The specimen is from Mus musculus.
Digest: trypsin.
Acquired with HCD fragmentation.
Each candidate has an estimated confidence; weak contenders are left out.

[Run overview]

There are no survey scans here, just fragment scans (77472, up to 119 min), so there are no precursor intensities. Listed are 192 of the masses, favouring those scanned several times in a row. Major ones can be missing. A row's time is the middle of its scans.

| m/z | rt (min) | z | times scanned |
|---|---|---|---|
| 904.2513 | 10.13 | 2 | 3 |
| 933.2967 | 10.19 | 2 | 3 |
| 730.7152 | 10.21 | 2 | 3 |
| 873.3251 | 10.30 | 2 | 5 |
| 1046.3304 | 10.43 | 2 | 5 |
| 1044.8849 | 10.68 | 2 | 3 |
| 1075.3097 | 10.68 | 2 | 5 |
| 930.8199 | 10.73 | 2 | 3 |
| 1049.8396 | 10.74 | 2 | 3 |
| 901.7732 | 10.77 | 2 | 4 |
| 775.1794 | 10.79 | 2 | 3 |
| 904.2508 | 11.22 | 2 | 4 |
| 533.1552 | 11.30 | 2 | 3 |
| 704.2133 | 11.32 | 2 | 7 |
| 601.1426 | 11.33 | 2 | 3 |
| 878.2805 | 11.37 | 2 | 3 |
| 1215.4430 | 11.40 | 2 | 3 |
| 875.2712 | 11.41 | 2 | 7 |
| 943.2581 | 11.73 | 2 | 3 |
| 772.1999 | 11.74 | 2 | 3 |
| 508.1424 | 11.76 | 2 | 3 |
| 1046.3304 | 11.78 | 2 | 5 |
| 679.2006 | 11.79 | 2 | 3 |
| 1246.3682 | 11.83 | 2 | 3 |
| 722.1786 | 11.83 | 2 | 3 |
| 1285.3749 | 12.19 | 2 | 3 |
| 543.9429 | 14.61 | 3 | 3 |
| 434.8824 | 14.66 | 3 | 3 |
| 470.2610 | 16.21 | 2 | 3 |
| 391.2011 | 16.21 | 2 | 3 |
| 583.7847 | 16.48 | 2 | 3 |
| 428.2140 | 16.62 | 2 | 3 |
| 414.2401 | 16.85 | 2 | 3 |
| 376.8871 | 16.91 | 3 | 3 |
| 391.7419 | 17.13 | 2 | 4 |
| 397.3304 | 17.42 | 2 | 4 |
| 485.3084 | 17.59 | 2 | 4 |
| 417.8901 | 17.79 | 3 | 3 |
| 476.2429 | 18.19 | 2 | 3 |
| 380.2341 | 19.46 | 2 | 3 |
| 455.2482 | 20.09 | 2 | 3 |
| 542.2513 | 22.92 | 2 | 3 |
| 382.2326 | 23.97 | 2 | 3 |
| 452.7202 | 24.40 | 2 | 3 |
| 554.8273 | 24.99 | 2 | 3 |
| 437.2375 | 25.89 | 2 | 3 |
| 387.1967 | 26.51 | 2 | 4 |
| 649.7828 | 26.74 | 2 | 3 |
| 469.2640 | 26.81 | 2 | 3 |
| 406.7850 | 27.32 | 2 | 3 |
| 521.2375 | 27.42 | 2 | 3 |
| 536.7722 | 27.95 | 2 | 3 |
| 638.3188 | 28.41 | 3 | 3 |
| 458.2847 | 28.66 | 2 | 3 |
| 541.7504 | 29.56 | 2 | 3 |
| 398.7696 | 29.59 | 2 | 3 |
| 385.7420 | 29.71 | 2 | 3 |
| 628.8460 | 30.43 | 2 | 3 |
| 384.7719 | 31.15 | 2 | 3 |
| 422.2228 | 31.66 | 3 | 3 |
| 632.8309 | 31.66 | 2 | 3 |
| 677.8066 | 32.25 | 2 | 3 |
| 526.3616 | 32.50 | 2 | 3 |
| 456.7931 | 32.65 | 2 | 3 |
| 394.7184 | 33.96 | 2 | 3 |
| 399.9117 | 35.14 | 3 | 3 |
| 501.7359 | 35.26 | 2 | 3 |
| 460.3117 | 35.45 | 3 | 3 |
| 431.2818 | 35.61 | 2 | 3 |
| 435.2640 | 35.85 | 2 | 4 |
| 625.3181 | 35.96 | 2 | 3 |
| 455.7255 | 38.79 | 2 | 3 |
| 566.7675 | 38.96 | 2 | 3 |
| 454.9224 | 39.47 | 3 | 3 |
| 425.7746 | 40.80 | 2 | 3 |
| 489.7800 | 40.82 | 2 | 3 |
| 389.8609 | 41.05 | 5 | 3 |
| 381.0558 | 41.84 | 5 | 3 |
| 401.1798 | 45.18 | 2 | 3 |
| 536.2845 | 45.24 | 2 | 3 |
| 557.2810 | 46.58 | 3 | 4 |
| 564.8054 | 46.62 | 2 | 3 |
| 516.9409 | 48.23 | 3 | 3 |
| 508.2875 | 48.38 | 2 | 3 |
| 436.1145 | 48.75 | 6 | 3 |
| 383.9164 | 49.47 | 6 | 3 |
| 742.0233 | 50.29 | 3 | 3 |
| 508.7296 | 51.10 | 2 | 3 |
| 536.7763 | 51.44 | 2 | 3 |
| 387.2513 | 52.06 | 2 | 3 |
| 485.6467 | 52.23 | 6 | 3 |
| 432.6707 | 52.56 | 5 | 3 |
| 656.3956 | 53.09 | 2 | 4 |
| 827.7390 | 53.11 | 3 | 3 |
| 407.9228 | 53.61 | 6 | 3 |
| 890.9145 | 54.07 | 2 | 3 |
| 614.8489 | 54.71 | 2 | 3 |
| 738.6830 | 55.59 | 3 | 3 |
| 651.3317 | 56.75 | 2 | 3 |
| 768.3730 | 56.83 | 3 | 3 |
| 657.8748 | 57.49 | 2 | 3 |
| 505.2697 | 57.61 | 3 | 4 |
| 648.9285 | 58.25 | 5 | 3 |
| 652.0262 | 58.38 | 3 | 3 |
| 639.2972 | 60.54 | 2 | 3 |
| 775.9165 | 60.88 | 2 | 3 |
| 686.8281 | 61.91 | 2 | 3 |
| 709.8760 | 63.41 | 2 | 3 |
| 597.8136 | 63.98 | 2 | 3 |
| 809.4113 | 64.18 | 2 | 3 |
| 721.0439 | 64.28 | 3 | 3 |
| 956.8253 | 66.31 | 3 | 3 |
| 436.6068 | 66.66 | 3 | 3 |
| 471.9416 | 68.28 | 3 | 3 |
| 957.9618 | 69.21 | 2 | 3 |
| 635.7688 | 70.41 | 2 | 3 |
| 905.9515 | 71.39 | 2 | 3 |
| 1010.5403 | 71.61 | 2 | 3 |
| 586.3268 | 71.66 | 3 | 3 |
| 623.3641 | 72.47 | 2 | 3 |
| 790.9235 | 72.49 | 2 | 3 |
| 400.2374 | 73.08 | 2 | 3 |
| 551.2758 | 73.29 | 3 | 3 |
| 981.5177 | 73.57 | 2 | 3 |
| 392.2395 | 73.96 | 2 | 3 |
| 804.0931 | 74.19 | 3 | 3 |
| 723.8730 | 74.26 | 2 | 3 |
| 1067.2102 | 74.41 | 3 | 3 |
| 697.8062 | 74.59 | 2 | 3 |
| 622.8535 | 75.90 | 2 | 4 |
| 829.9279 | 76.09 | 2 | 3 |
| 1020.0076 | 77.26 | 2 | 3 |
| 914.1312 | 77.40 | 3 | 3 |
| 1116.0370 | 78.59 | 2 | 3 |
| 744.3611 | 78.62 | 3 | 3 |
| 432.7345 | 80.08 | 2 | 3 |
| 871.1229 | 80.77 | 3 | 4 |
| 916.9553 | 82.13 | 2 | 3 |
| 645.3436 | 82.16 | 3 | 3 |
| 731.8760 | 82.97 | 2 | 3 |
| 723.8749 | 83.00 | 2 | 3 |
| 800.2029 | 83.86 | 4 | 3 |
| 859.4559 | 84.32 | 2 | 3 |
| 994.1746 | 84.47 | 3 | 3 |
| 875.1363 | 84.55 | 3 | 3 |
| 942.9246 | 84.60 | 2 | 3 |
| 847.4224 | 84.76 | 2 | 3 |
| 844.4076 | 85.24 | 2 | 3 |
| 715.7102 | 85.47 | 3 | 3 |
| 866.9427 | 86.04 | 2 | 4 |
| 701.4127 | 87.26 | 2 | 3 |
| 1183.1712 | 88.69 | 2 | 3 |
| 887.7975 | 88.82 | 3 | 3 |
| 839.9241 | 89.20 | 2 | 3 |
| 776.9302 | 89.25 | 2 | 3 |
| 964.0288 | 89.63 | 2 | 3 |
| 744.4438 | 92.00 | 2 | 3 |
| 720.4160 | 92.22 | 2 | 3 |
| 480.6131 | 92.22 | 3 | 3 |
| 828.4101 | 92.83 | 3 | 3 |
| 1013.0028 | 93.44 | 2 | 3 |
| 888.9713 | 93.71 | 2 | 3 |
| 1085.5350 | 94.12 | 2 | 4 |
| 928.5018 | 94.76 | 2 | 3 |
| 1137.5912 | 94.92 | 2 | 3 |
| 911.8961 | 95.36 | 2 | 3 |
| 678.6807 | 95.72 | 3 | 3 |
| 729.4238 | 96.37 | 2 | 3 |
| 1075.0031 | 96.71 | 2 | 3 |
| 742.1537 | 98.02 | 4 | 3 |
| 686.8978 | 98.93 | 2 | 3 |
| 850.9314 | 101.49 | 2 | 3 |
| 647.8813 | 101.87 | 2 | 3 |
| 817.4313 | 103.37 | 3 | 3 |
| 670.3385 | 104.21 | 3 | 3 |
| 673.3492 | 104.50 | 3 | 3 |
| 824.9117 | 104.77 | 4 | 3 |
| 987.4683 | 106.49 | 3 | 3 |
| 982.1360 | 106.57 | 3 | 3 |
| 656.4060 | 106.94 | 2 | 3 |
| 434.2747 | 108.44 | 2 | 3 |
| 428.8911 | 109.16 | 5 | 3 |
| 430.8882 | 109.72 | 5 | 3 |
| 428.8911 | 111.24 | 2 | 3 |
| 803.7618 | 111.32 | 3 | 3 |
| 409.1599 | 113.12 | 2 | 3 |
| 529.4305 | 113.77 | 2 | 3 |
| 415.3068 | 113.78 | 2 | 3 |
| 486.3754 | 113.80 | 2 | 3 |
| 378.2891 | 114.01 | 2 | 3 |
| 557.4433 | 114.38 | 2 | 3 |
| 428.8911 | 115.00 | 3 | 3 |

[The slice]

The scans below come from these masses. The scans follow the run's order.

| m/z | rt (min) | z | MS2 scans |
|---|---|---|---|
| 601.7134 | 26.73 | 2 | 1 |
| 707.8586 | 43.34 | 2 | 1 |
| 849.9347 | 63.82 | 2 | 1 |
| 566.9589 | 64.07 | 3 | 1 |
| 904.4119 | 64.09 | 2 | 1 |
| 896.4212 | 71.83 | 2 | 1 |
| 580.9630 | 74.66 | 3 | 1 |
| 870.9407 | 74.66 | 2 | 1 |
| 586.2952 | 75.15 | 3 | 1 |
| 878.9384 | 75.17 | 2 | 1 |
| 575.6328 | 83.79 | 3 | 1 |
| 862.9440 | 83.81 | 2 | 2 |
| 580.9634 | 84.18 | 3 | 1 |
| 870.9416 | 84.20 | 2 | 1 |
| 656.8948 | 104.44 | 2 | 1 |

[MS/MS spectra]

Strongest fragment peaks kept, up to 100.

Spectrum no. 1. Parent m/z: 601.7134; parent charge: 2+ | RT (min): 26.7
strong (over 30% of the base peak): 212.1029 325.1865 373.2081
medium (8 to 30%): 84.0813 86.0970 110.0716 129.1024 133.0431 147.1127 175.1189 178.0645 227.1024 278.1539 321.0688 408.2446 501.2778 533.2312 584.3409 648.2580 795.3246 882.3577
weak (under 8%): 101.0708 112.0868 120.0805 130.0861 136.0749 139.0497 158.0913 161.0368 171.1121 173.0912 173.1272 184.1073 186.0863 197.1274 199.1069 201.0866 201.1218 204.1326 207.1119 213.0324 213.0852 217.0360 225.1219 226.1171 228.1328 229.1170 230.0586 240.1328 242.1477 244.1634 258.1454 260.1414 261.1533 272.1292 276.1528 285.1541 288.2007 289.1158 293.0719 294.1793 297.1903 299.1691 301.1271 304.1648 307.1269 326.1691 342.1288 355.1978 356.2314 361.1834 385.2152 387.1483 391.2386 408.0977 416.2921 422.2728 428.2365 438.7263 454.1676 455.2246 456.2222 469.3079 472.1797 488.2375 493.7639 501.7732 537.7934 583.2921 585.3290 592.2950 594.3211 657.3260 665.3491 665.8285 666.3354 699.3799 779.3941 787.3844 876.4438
Labelled peaks: y1 +R (175.1189), y3 +AD (361.1834), y5 +GD (533.2312), y6 +D (648.2580), y7 +F (795.3246), y8 +S (882.3577), b2 +C(+57.02)C(+57.02) (321.0688), b3 +S (408.0977), y1-NH3 (158.0913), a1 (133.0431), a2 (293.0719), imm R-NH3 (112.0868), imm F (120.0805)
Best candidate: C(+57.02)C(+57.02)SFDGDADR
Est. probability: 99%
Other candidates: nothing close

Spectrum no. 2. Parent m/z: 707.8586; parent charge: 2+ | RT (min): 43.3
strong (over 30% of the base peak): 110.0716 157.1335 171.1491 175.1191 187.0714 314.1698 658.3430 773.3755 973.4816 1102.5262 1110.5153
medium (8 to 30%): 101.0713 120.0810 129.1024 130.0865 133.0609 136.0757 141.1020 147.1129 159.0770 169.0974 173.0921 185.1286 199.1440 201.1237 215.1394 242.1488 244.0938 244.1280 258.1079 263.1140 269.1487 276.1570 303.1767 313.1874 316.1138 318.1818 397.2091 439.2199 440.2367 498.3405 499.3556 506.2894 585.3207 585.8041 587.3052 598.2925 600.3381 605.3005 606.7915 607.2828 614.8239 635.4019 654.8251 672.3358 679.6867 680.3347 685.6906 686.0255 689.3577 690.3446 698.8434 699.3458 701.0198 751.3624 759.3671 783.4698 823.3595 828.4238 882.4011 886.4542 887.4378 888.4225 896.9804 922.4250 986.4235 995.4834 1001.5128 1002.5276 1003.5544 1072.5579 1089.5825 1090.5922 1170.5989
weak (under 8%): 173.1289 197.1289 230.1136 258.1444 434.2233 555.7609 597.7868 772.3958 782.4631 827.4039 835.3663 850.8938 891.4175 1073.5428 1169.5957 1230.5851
Labelled peaks: y1 +R (175.1191), y2 +Q (303.1767), y3 +H (440.2367), y4 +F (587.3052), y5 +A (658.3430), y6 +D (773.3755), y7 +I (886.4542), y8 +S (973.4816), y9 +E (1102.5262), y10 +Q (1230.5851), y11++ +L (672.3358), b2 +AL (185.1286), b3 +Q (313.1874), y10-H2O++ (606.7915), y10-NH3++ (607.2828), a2 (157.1335), precursor-NH3++ (699.3458), imm Q (101.0713), imm H (110.0716), imm F (120.0810)
Best candidate: ALQESIDAFHQR
Est. probability: 99%
Other candidates: nothing close

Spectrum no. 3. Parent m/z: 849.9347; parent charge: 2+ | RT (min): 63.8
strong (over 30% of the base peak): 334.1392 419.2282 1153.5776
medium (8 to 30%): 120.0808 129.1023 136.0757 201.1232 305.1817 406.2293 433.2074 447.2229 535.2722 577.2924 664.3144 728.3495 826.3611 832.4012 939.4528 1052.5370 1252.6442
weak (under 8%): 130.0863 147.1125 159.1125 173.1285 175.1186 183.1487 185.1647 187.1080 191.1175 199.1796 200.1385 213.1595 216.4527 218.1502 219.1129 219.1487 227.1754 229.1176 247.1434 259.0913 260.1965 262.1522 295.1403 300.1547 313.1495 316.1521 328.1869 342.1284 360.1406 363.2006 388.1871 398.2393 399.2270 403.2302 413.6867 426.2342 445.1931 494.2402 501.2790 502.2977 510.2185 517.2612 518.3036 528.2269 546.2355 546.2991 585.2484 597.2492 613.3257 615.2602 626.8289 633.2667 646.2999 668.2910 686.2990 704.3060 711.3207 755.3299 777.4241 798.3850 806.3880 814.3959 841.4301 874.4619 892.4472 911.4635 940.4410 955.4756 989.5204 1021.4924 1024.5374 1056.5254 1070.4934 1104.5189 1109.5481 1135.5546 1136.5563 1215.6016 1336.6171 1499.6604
Labelled peaks: y1 +R (175.1186), y2 +S (262.1522), y3 +T (363.2006), y4 +M (494.2402), y6 +PH (728.3495), y7 +L (841.4301), y8 +N (955.4756), y9 +T (1056.5254), y10 +P (1153.5776), y10++ (577.2924), y11 +V (1252.6442), y11++ (626.8289), b2 +FA (219.1129), b3 +D (334.1392), b4 +I (447.2229), y6-NH3 (711.3207), y10-NH3 (1136.5563), a2 (191.1175), a4 (419.2282), int IV-CO (185.1647), int DI-CO (201.1232), int IV (213.1595), int DI (229.1176), int PTN-H2O (295.1403), int ADI (300.1547), int PTN (313.1495), int DIV (328.1869), int ADIV (399.2270), int PTNL (426.2342), imm F (120.0808)
Best candidate: FADIVPTNLPHMTSR
Est. probability: 99%
Other candidates: nothing close

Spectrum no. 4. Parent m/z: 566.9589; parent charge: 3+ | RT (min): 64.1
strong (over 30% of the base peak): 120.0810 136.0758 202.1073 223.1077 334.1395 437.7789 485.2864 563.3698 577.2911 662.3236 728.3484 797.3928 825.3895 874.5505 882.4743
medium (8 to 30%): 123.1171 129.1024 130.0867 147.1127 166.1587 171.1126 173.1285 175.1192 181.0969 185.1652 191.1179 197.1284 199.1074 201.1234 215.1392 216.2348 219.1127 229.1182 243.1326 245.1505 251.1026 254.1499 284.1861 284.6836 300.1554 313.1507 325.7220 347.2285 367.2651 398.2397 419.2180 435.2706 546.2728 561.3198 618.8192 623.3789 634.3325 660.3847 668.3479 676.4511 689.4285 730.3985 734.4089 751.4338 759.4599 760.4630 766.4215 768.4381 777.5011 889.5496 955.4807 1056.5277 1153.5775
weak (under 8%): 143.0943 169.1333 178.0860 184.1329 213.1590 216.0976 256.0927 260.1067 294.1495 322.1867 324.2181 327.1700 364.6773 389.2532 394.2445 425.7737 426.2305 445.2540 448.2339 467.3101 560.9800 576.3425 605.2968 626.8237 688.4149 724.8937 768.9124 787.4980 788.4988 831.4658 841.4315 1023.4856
The same neutral mass as scan 3, in a different charge state and at about the same time. Recurring here: that scan's y1, y6, y7, y8, y9, y10, y10++ and y11++.
Labelled peaks: y1 +R (175.1192), y6 (728.3484), y6++ (364.6773), y7 +L (841.4315), y8 +N (955.4807), y9 +T (1056.5277), y10 +P (1153.5775), y10++ (577.2911), y11++ +V (626.8237), b2 +FA (219.1127), b3 +D (334.1395), a2 (191.1179), imm F (120.0810)
Best candidate: FADIVPTNLPHMTSR
Est. probability: 99%
Other candidates: nothing close

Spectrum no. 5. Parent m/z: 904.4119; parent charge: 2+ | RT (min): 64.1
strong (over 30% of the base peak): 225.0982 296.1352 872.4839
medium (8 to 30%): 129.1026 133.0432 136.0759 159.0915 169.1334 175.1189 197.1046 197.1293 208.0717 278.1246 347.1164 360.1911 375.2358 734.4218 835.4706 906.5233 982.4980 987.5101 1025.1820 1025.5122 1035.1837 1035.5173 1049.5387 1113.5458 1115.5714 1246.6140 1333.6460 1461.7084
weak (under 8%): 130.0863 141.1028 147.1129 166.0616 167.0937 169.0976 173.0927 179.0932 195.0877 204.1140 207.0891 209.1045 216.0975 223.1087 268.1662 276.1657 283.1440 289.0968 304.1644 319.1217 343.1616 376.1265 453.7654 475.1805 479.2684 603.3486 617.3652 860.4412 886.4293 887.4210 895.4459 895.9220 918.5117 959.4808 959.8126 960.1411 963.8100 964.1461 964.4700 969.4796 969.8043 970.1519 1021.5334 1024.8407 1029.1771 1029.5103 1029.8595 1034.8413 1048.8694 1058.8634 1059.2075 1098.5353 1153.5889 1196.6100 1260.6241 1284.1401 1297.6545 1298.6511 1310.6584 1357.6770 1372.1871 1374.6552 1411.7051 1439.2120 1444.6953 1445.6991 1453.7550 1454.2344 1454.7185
Labelled peaks: none made
Best candidate: unidentified

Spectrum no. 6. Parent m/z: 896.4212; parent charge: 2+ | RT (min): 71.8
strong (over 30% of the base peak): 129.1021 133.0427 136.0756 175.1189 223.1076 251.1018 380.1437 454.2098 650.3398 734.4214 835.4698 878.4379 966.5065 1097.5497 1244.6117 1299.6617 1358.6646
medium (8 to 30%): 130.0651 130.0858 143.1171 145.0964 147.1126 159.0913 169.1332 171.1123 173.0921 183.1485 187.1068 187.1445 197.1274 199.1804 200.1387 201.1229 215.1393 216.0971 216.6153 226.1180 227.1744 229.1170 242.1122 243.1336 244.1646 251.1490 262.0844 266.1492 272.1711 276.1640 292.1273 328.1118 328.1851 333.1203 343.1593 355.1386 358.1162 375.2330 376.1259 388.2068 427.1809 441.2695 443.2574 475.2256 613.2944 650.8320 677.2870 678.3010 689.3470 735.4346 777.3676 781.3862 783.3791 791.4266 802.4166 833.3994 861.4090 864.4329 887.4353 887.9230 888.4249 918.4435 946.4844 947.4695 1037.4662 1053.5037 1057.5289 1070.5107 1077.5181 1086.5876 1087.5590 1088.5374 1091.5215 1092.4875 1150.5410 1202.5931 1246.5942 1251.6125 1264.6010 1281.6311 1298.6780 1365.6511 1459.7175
Labelled peaks: y1 +R (175.1189), y2 +T (276.1640), y3 +V (375.2330), y6 +PYV (734.4214), y7 +T (835.4698), y8 +M (966.5065), y9 +M (1097.5497), y10 +F (1244.6117), y11 +N (1358.6646), y12 +T (1459.7175), b2 +TA (173.0921), b3 +C(+57.02) (333.1203), a2 (145.0964), int C(+57.02)TN-H2O (358.1162), int C(+57.02)TN (376.1259), imm C(cam) (133.0427), imm Y (136.0756)
Best candidate: TAC(+57.02)TNFMMTPYVVTR
Est. probability: 90%
Other candidates: nothing close

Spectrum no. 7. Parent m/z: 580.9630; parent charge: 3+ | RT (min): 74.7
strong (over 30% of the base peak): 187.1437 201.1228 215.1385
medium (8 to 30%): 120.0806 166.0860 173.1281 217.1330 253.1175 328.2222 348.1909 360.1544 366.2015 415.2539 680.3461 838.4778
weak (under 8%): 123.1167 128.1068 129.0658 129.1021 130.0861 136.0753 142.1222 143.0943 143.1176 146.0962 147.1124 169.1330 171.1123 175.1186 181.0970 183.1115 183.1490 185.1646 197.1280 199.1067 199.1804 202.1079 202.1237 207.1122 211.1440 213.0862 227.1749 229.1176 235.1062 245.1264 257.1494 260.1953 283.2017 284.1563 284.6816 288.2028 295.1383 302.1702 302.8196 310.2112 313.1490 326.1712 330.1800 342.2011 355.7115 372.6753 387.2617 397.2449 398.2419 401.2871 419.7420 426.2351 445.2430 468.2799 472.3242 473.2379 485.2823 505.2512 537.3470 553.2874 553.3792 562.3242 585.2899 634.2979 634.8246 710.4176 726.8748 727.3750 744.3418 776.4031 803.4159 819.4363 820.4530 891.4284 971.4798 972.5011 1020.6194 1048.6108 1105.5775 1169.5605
Labelled peaks: y1 +R (175.1186), y6 (744.3418), y6++ (372.6753), y8 +NL (971.4798), y10 +PT (1169.5605), y10++ (585.2899), y11++ +V (634.8246), b2 +(+26.02)-FA (245.1264), b3 +D (360.1544), b4 +I (473.2379), y6-CH4SO (680.3461), y10-CH4SO (1105.5775), y10-CH4SO++ (553.2874), a1 (146.0962), a2 (217.1330), a4 (445.2430), imm F (120.0806)
Best candidate: (+26.02)-FADIVPTNLPHM(+15.99)TSR
Est. probability: 35%
Other candidates: nothing close

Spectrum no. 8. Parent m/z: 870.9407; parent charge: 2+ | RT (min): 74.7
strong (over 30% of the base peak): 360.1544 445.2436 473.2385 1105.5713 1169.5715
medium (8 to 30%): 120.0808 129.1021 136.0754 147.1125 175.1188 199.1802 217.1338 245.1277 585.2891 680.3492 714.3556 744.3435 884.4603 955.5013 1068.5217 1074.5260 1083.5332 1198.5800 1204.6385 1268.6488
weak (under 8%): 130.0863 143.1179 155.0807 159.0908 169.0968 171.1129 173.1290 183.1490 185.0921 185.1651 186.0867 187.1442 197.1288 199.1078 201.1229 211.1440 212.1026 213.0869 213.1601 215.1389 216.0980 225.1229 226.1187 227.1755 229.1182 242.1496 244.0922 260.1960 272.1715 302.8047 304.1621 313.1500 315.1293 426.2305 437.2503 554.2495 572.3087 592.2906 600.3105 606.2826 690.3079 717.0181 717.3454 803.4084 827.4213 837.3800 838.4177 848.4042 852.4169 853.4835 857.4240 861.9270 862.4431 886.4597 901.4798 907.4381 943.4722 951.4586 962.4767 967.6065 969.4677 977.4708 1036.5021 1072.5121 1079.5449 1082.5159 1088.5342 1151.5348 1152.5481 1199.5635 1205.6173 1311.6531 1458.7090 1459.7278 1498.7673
Labelled peaks: y1 +R (175.1188), y6 (744.3435), y7 +L (857.4240), y9 +TN (1072.5121), y10 +P (1169.5715), y10++ (585.2891), y11 +V (1268.6488), b2 +(+26.02)-FA (245.1277), b3 +D (360.1544), b4 +I (473.2385), b5 +V (572.3087), y6-CH4SO (680.3492), y10-CH4SO (1105.5713), y10-NH3 (1152.5481), y11-CH4SO (1204.6385), a2 (217.1338), a4 (445.2436), precursor-H2O++ (861.9270), int PT-CO (171.1129), int LP-CO (183.1490), int IV-CO (185.1651), int VP (197.1288), int PT (199.1078), int DI-CO (201.1229), int LP (211.1440), int IV (213.1601), int TN (216.0980), int DI (229.1182), int PTN (313.1500), int PTNL (426.2305), imm F (120.0808)
Best candidate: (+26.02)-FADIVPTNLPHM(+15.99)TSR
Est. probability: 80%
Other candidates: (+26.02)-FADIVPTNLPH(+15.99)MTSR (prob. 5%)

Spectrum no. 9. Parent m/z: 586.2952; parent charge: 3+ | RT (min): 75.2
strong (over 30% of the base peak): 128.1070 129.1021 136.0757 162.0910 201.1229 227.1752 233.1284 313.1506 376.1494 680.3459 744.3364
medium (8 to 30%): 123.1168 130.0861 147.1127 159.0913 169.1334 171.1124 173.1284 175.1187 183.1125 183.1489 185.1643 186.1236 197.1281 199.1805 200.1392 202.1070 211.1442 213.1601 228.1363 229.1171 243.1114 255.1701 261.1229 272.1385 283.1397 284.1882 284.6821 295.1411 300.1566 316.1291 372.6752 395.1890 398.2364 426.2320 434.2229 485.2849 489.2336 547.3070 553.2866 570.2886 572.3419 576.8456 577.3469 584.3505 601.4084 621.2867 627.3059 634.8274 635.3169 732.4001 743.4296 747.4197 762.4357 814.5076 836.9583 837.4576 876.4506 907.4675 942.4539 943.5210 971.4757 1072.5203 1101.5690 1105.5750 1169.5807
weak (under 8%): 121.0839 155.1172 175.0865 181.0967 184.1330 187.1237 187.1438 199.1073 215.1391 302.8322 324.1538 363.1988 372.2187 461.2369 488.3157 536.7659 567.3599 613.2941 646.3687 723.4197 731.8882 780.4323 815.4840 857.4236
Labelled peaks: y1 +R (175.1187), y3 +TS (363.1988), y5++ +HM(+15.99) (324.1538), y6 +P (744.3364), y6++ (372.6752), y7 +L (857.4236), y8 +N (971.4757), y9 +T (1072.5203), y9++ (536.7659), y10 +P (1169.5807), y11++ +V (634.8274), b2 +(+42.01)-FA (261.1229), b3 +D (376.1494), b4 +I (489.2336), y6-CH4SO (680.3459), y8-CH4SO (907.4675), y10-CH4SO (1105.5750), b2-H2O (243.1114), b5-H2O (570.2886), a1 (162.0910), a2 (233.1284), a4 (461.2369), int PTN-H2O (295.1411), int ADI (300.1566), int PTN (313.1506), int PTNL (426.2320)
Best candidate: (+42.01)-FADIVPTNLPHM(+15.99)TSR
Est. probability: 70%
Other candidates: (+42.01)-FADIVPTNLPH(+15.99)MTSR (prob. 5%)

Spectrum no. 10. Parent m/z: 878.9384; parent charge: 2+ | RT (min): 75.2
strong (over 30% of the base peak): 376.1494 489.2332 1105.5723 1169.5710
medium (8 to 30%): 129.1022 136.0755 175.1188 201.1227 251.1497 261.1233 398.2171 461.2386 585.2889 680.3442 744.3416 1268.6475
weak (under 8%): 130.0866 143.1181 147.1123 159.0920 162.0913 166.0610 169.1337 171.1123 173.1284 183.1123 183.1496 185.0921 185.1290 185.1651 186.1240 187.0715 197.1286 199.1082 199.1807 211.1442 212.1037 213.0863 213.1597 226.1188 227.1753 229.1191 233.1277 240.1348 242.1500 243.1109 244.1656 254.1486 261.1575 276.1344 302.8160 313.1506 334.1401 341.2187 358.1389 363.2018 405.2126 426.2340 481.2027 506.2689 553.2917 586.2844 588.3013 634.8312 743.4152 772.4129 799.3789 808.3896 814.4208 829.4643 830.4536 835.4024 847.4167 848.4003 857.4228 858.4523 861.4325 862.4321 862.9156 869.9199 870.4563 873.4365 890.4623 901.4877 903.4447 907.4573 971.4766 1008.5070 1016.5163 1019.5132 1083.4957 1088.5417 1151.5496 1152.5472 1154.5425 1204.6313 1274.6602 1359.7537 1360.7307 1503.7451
Labelled peaks: y1 +R (175.1188), y3 +TS (363.2018), y6 +PHM(+15.99) (744.3416), y7 +L (857.4228), y8 +N (971.4766), y10 +PT (1169.5710), y10++ (585.2889), y11 +V (1268.6475), b2 +(+42.01)-FA (261.1233), b3 +D (376.1494), b4 +I (489.2332), b5 +V (588.3013), y6-CH4SO (680.3442), y10-CH4SO (1105.5723), y10-H2O (1151.5496), y10-NH3 (1152.5472), y10-CH4SO++ (553.2917), b2-H2O (243.1109), b3-H2O (358.1389), a1 (162.0913), a2 (233.1277), a4 (461.2386), int VP-CO (169.1337), int PT-CO (171.1123), int LP-CO (183.1496), int IV-CO (185.1651), int AD (187.0715), int VP (197.1286), int PT (199.1082), int DI-CO (201.1227), int LP (211.1442), int IV (213.1597), int DI (229.1191), int PTN (313.1506), int PTNL (426.2340)
Best candidate: (+42.01)-FADIVPTNLPHM(+15.99)TSR
Est. probability: 80%
Other candidates: (+42.01)-FADIVPTNLPH(+15.99)MTSR (prob. 5%)

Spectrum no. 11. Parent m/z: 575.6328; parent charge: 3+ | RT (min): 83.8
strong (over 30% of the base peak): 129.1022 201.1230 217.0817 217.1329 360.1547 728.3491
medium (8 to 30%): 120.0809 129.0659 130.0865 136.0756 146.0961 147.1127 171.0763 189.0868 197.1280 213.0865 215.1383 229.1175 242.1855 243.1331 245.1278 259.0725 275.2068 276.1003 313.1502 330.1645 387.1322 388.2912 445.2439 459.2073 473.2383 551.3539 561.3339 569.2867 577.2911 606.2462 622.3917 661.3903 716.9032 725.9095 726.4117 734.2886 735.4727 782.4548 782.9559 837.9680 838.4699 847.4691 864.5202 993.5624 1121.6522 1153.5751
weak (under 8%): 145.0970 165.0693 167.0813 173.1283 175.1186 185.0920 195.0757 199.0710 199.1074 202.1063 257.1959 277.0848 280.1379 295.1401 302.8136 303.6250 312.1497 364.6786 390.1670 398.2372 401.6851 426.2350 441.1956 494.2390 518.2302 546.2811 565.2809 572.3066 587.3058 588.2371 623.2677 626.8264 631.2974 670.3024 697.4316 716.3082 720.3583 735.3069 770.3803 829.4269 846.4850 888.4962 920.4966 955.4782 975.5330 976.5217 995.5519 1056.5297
Against scan 4, this peptide measures about 26.02 Da heavier. Recurring here: that scan's y1, y6, y6++, y8, y9, y10, y10++ and y11++. Moved by the same mass: that scan's b2 to 245.1278, b3 to 360.1547.
Labelled peaks: y1 +R (175.1186), y4 +MTS (494.2390), y5 +H (631.2974), y6 +P (728.3491), y6++ (364.6786), y8 +NL (955.4782), y9 +T (1056.5297), y10 +P (1153.5751), y10++ (577.2911), y11++ +V (626.8264), b2 +(+26.02)-FA (245.1278), b3 +D (360.1547), b4 +I (473.2383), b5 +V (572.3066), a1 (146.0961), a2 (217.1329), a4 (445.2439), int PTN-H2O (295.1401), int PTN (313.1502), int PTNL (426.2350), imm F (120.0809)
Best candidate: (+26.02)-FADIVPTNLPHMTSR
Est. probability: 85%
Other candidates: nothing close

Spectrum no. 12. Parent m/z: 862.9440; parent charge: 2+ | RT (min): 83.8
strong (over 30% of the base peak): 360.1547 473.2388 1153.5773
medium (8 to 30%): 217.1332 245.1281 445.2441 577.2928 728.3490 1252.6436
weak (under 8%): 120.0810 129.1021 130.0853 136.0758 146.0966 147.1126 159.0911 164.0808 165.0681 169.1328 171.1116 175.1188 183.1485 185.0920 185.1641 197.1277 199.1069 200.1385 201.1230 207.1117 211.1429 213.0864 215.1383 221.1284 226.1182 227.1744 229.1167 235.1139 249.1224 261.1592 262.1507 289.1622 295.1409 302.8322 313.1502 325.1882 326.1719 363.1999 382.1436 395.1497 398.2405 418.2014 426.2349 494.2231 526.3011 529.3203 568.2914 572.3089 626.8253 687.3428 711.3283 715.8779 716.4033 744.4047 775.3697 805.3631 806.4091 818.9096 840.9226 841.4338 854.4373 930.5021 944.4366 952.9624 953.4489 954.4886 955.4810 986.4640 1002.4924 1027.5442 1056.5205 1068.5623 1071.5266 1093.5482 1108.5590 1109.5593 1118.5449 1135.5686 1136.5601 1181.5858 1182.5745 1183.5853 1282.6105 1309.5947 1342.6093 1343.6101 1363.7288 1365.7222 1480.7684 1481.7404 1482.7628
Same neutral mass as scan 11, in a different charge state and at about the same time. Recurring here: that scan's b5, y1, y6, y8, y9, y10, y10++ and y11++.
Labelled peaks: y1 +R (175.1188), y2 +S (262.1507), y3 +T (363.1999), y6 +PHM (728.3490), y7 +L (841.4338), y8 +N (955.4810), y9 +T (1056.5205), y10 +P (1153.5773), y10++ (577.2928), y11 +V (1252.6436), y11++ (626.8253), y12 +I (1365.7222), y13 +D (1480.7684), b2 +(+26.02)-FA (245.1281), b3 +D (360.1547), b4 +I (473.2388), b5 +V (572.3089), y6-NH3 (711.3283), y10-H2O (1135.5686), y10-NH3 (1136.5601), y10-H2O++ (568.2914), a1 (146.0966), a2 (217.1332), a4 (445.2441), int VP-CO (169.1328), int PT-CO (171.1116), int LP-CO (183.1485), int VP (197.1277), int PT (199.1069), int DI-CO (201.1230), int LP (211.1429), int DI (229.1167), int PTN-H2O (295.1409), int PTN (313.1502), int NLP (325.1882), int PTNL (426.2349), imm F (120.0810)
Best candidate: (+26.02)-FADIVPTNLPHMTSR
Est. probability: 90%
Other candidates: nothing close

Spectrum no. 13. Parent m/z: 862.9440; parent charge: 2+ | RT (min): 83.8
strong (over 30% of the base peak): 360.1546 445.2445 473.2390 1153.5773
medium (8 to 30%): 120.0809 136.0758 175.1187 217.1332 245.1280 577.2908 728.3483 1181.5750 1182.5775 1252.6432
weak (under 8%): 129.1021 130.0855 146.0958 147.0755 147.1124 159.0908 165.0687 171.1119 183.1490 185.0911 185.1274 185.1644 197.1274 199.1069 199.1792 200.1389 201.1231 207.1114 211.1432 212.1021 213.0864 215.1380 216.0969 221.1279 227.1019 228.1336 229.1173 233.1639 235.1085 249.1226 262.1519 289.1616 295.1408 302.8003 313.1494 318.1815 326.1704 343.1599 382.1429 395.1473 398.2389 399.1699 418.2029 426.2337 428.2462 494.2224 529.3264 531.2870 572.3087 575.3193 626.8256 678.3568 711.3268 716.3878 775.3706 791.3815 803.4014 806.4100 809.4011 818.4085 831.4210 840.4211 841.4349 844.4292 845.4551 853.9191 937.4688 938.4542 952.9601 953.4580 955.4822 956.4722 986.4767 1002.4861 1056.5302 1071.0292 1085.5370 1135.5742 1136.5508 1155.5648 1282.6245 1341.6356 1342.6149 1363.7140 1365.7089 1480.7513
The same precursor as scan 12 and at about the same time. The peaks in common include scan 12's y7, y8, y9, y10, y10++, y11, y11++ and y13.
Labelled peaks: y1 +R (175.1187), y2 +S (262.1519), y6 (728.3483), y7 +L (841.4349), y8 +N (955.4822), y9 +T (1056.5302), y10 +P (1153.5773), y10++ (577.2908), y11 +V (1252.6432), y11++ (626.8256), y13 +DI (1480.7513), b2 +(+26.02)-FA (245.1280), b3 +D (360.1546), b4 +I (473.2390), b5 +V (572.3087), y6-NH3 (711.3268), y8-H2O (937.4688), y8-NH3 (938.4542), y10-H2O (1135.5742), y10-NH3 (1136.5508), a1 (146.0958), a2 (217.1332), a4 (445.2445), int PT-CO (171.1119), int LP-CO (183.1490), int VP (197.1274), int PT (199.1069), int NL-CO (200.1389), int DI-CO (201.1231), int LP (211.1432), int TN (216.0969), int NL (228.1336), int DI (229.1173), int PTN-H2O (295.1408), int PTN (313.1494), int PTNL (426.2337), imm F (120.0809)
Best candidate: (+26.02)-FADIVPTNLPHMTSR
Est. probability: 90%
Other candidates: nothing close

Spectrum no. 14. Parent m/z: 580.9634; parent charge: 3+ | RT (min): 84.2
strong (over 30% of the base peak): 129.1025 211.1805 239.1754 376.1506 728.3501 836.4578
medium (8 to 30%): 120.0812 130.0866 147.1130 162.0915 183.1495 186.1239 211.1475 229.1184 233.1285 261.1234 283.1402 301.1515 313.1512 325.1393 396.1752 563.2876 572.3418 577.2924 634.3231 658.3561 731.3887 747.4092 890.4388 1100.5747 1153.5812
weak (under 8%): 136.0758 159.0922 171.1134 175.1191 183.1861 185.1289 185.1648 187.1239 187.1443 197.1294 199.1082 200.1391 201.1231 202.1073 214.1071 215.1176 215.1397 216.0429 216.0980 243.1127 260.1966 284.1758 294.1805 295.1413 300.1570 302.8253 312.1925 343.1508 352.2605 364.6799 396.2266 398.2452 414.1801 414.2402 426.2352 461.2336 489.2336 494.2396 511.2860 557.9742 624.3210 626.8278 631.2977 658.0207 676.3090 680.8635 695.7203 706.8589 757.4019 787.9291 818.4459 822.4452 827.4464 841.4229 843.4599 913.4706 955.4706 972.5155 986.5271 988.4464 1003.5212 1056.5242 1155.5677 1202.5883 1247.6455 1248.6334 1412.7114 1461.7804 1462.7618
Relative to scan 4, the neutral mass is about 42.01 Da heavier. Recurring here: scan 4's y1, y6, y6++, y8, y9, y10, y10++ and y11++. Moved by the same mass: scan 4's b2 to 261.1234, b3 to 376.1506.
Labelled peaks: y1 +R (175.1191), y4 +MTS (494.2396), y5 +H (631.2977), y6 +P (728.3501), y6++ (364.6799), y8 +NL (955.4706), y9 +T (1056.5242), y10 +P (1153.5812), y10++ (577.2924), y11++ +V (626.8278), b2 +(+42.01)-FA (261.1234), b3 +D (376.1506), b4 +I (489.2336), b11 (1247.6455), b11++ (624.3210), b2-H2O (243.1127), a1 (162.0915), a2 (233.1285), int PTN-H2O (295.1413), int ADI (300.1570), int PTN (313.1512), int PTNL (426.2352), imm F (120.0812)
Best candidate: (+42.01)-FADIVPTNLPHMTSR
Est. probability: 80%
Other candidates: nothing close

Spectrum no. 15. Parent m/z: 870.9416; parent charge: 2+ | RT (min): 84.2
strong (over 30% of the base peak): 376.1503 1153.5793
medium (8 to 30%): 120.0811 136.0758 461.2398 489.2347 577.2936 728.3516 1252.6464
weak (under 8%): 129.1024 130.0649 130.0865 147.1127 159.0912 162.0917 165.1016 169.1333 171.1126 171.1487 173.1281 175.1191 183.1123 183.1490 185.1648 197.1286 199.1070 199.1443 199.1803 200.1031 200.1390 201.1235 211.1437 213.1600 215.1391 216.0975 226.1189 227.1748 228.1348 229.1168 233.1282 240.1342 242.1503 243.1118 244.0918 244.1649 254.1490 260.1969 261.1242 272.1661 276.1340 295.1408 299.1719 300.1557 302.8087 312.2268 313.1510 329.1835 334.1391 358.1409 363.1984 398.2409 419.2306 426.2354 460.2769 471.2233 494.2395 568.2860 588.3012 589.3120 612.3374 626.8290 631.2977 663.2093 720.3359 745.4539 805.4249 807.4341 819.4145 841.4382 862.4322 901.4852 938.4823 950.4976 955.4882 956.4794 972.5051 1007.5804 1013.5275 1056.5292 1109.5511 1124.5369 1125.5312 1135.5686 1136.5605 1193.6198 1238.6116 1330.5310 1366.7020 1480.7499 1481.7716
Against scan 4, the neutral mass is about 42.01 Da heavier. Shared peaks include that scan's y1, y6, y7, y8, y9, y10, y10++ and y11++. Moved by the same mass: scan 4's b2 to 261.1242, b3 to 376.1503.
Labelled peaks: y1 +R (175.1191), y3 +TS (363.1984), y4 +M (494.2395), y5 +H (631.2977), y6 +P (728.3516), y7 +L (841.4382), y8 +N (955.4882), y9 +T (1056.5292), y10 +P (1153.5793), y10++ (577.2936), y11 +V (1252.6464), y11++ (626.8290), y13 +DI (1480.7499), b2 +(+42.01)-FA (261.1242), b3 +D (376.1503), b4 +I (489.2347), b5 +V (588.3012), b9 (1013.5275), y10-H2O (1135.5686), y10-NH3 (1136.5605), y10-H2O++ (568.2860), b2-H2O (243.1118), b3-H2O (358.1409), b4-H2O (471.2233), a1 (162.0917), a2 (233.1282), a4 (461.2398), precursor-NH3++ (862.4322), int VP-CO (169.1333), int PT-CO (171.1126), int LP-CO (183.1490), int IV-CO (185.1648), int VP (197.1286), int PT (199.1070), int NL-CO (200.1390), int DI-CO (201.1235), int LP (211.1437), int IV (213.1600), int TN (216.0975), int NL (228.1348), int DI (229.1168), int PTN-H2O (295.1408), int ADI (300.1557), int PTN (313.1510), int TNL (329.1835), int PTNL (426.2354), imm F (120.0811)
Best candidate: (+42.01)-FADIVPTNLPHMTSR
Est. probability: 80%
Other candidates: nothing close

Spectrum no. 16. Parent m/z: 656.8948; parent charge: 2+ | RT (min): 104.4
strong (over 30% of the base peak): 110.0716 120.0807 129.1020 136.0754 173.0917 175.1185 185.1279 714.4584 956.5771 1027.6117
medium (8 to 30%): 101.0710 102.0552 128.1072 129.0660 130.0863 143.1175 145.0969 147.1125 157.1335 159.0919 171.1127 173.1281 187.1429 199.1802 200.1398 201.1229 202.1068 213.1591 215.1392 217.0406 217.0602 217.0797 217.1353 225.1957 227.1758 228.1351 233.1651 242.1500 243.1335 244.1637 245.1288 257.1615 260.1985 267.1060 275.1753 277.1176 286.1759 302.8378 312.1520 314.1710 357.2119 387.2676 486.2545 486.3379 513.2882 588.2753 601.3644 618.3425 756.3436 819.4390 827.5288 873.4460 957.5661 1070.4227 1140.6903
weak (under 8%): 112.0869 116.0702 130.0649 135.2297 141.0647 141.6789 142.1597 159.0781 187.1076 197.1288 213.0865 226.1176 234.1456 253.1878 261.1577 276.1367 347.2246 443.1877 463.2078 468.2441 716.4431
Labelled peaks: y1 +R (175.1185), y3 +LV (387.2676), y4 +V (486.3379), y5 +D (601.3644), y7 +IL (827.5288), y8 +E (956.5771), y9 +A (1027.6117), y10 +L (1140.6903), b2 +TA (173.0917), b3 +L (286.1759), b4 +A (357.2119), b5 +E (486.2545), y2-NH3 (257.1615), b5-H2O (468.2441), a2 (145.0969), int LAE (314.1710), imm E (102.0552), imm R-NH3 (112.0869)
Best candidate: TALAEILDVLVR
Est. probability: 99%
Other candidates: nothing close

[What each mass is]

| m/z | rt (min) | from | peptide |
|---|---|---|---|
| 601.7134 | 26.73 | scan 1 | C(+57.02)C(+57.02)SFDGDADR |
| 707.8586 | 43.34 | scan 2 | ALQESIDAFHQR |
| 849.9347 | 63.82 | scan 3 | FADIVPTNLPHMTSR |
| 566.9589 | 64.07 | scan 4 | FADIVPTNLPHMTSR |
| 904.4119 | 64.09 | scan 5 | unassigned |
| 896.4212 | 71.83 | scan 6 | TAC(+57.02)TNFMMTPYVVTR |
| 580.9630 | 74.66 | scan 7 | (+26.02)-FADIVPTNLPHM(+15.99)TSR (only a guess) |
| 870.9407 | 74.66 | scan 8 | (+26.02)-FADIVPTNLPHM(+15.99)TSR (site uncertain) |
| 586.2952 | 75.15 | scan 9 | (+42.01)-FADIVPTNLPHM(+15.99)TSR (uncertain) |
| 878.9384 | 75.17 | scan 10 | (+42.01)-FADIVPTNLPHM(+15.99)TSR (site uncertain) |
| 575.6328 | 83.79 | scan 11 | (+26.02)-FADIVPTNLPHMTSR |
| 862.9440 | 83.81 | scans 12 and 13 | (+26.02)-FADIVPTNLPHMTSR |
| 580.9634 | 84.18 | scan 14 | (+42.01)-FADIVPTNLPHMTSR (uncertain) |
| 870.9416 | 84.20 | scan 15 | (+42.01)-FADIVPTNLPHMTSR (uncertain) |
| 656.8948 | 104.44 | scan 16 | TALAEILDVLVR |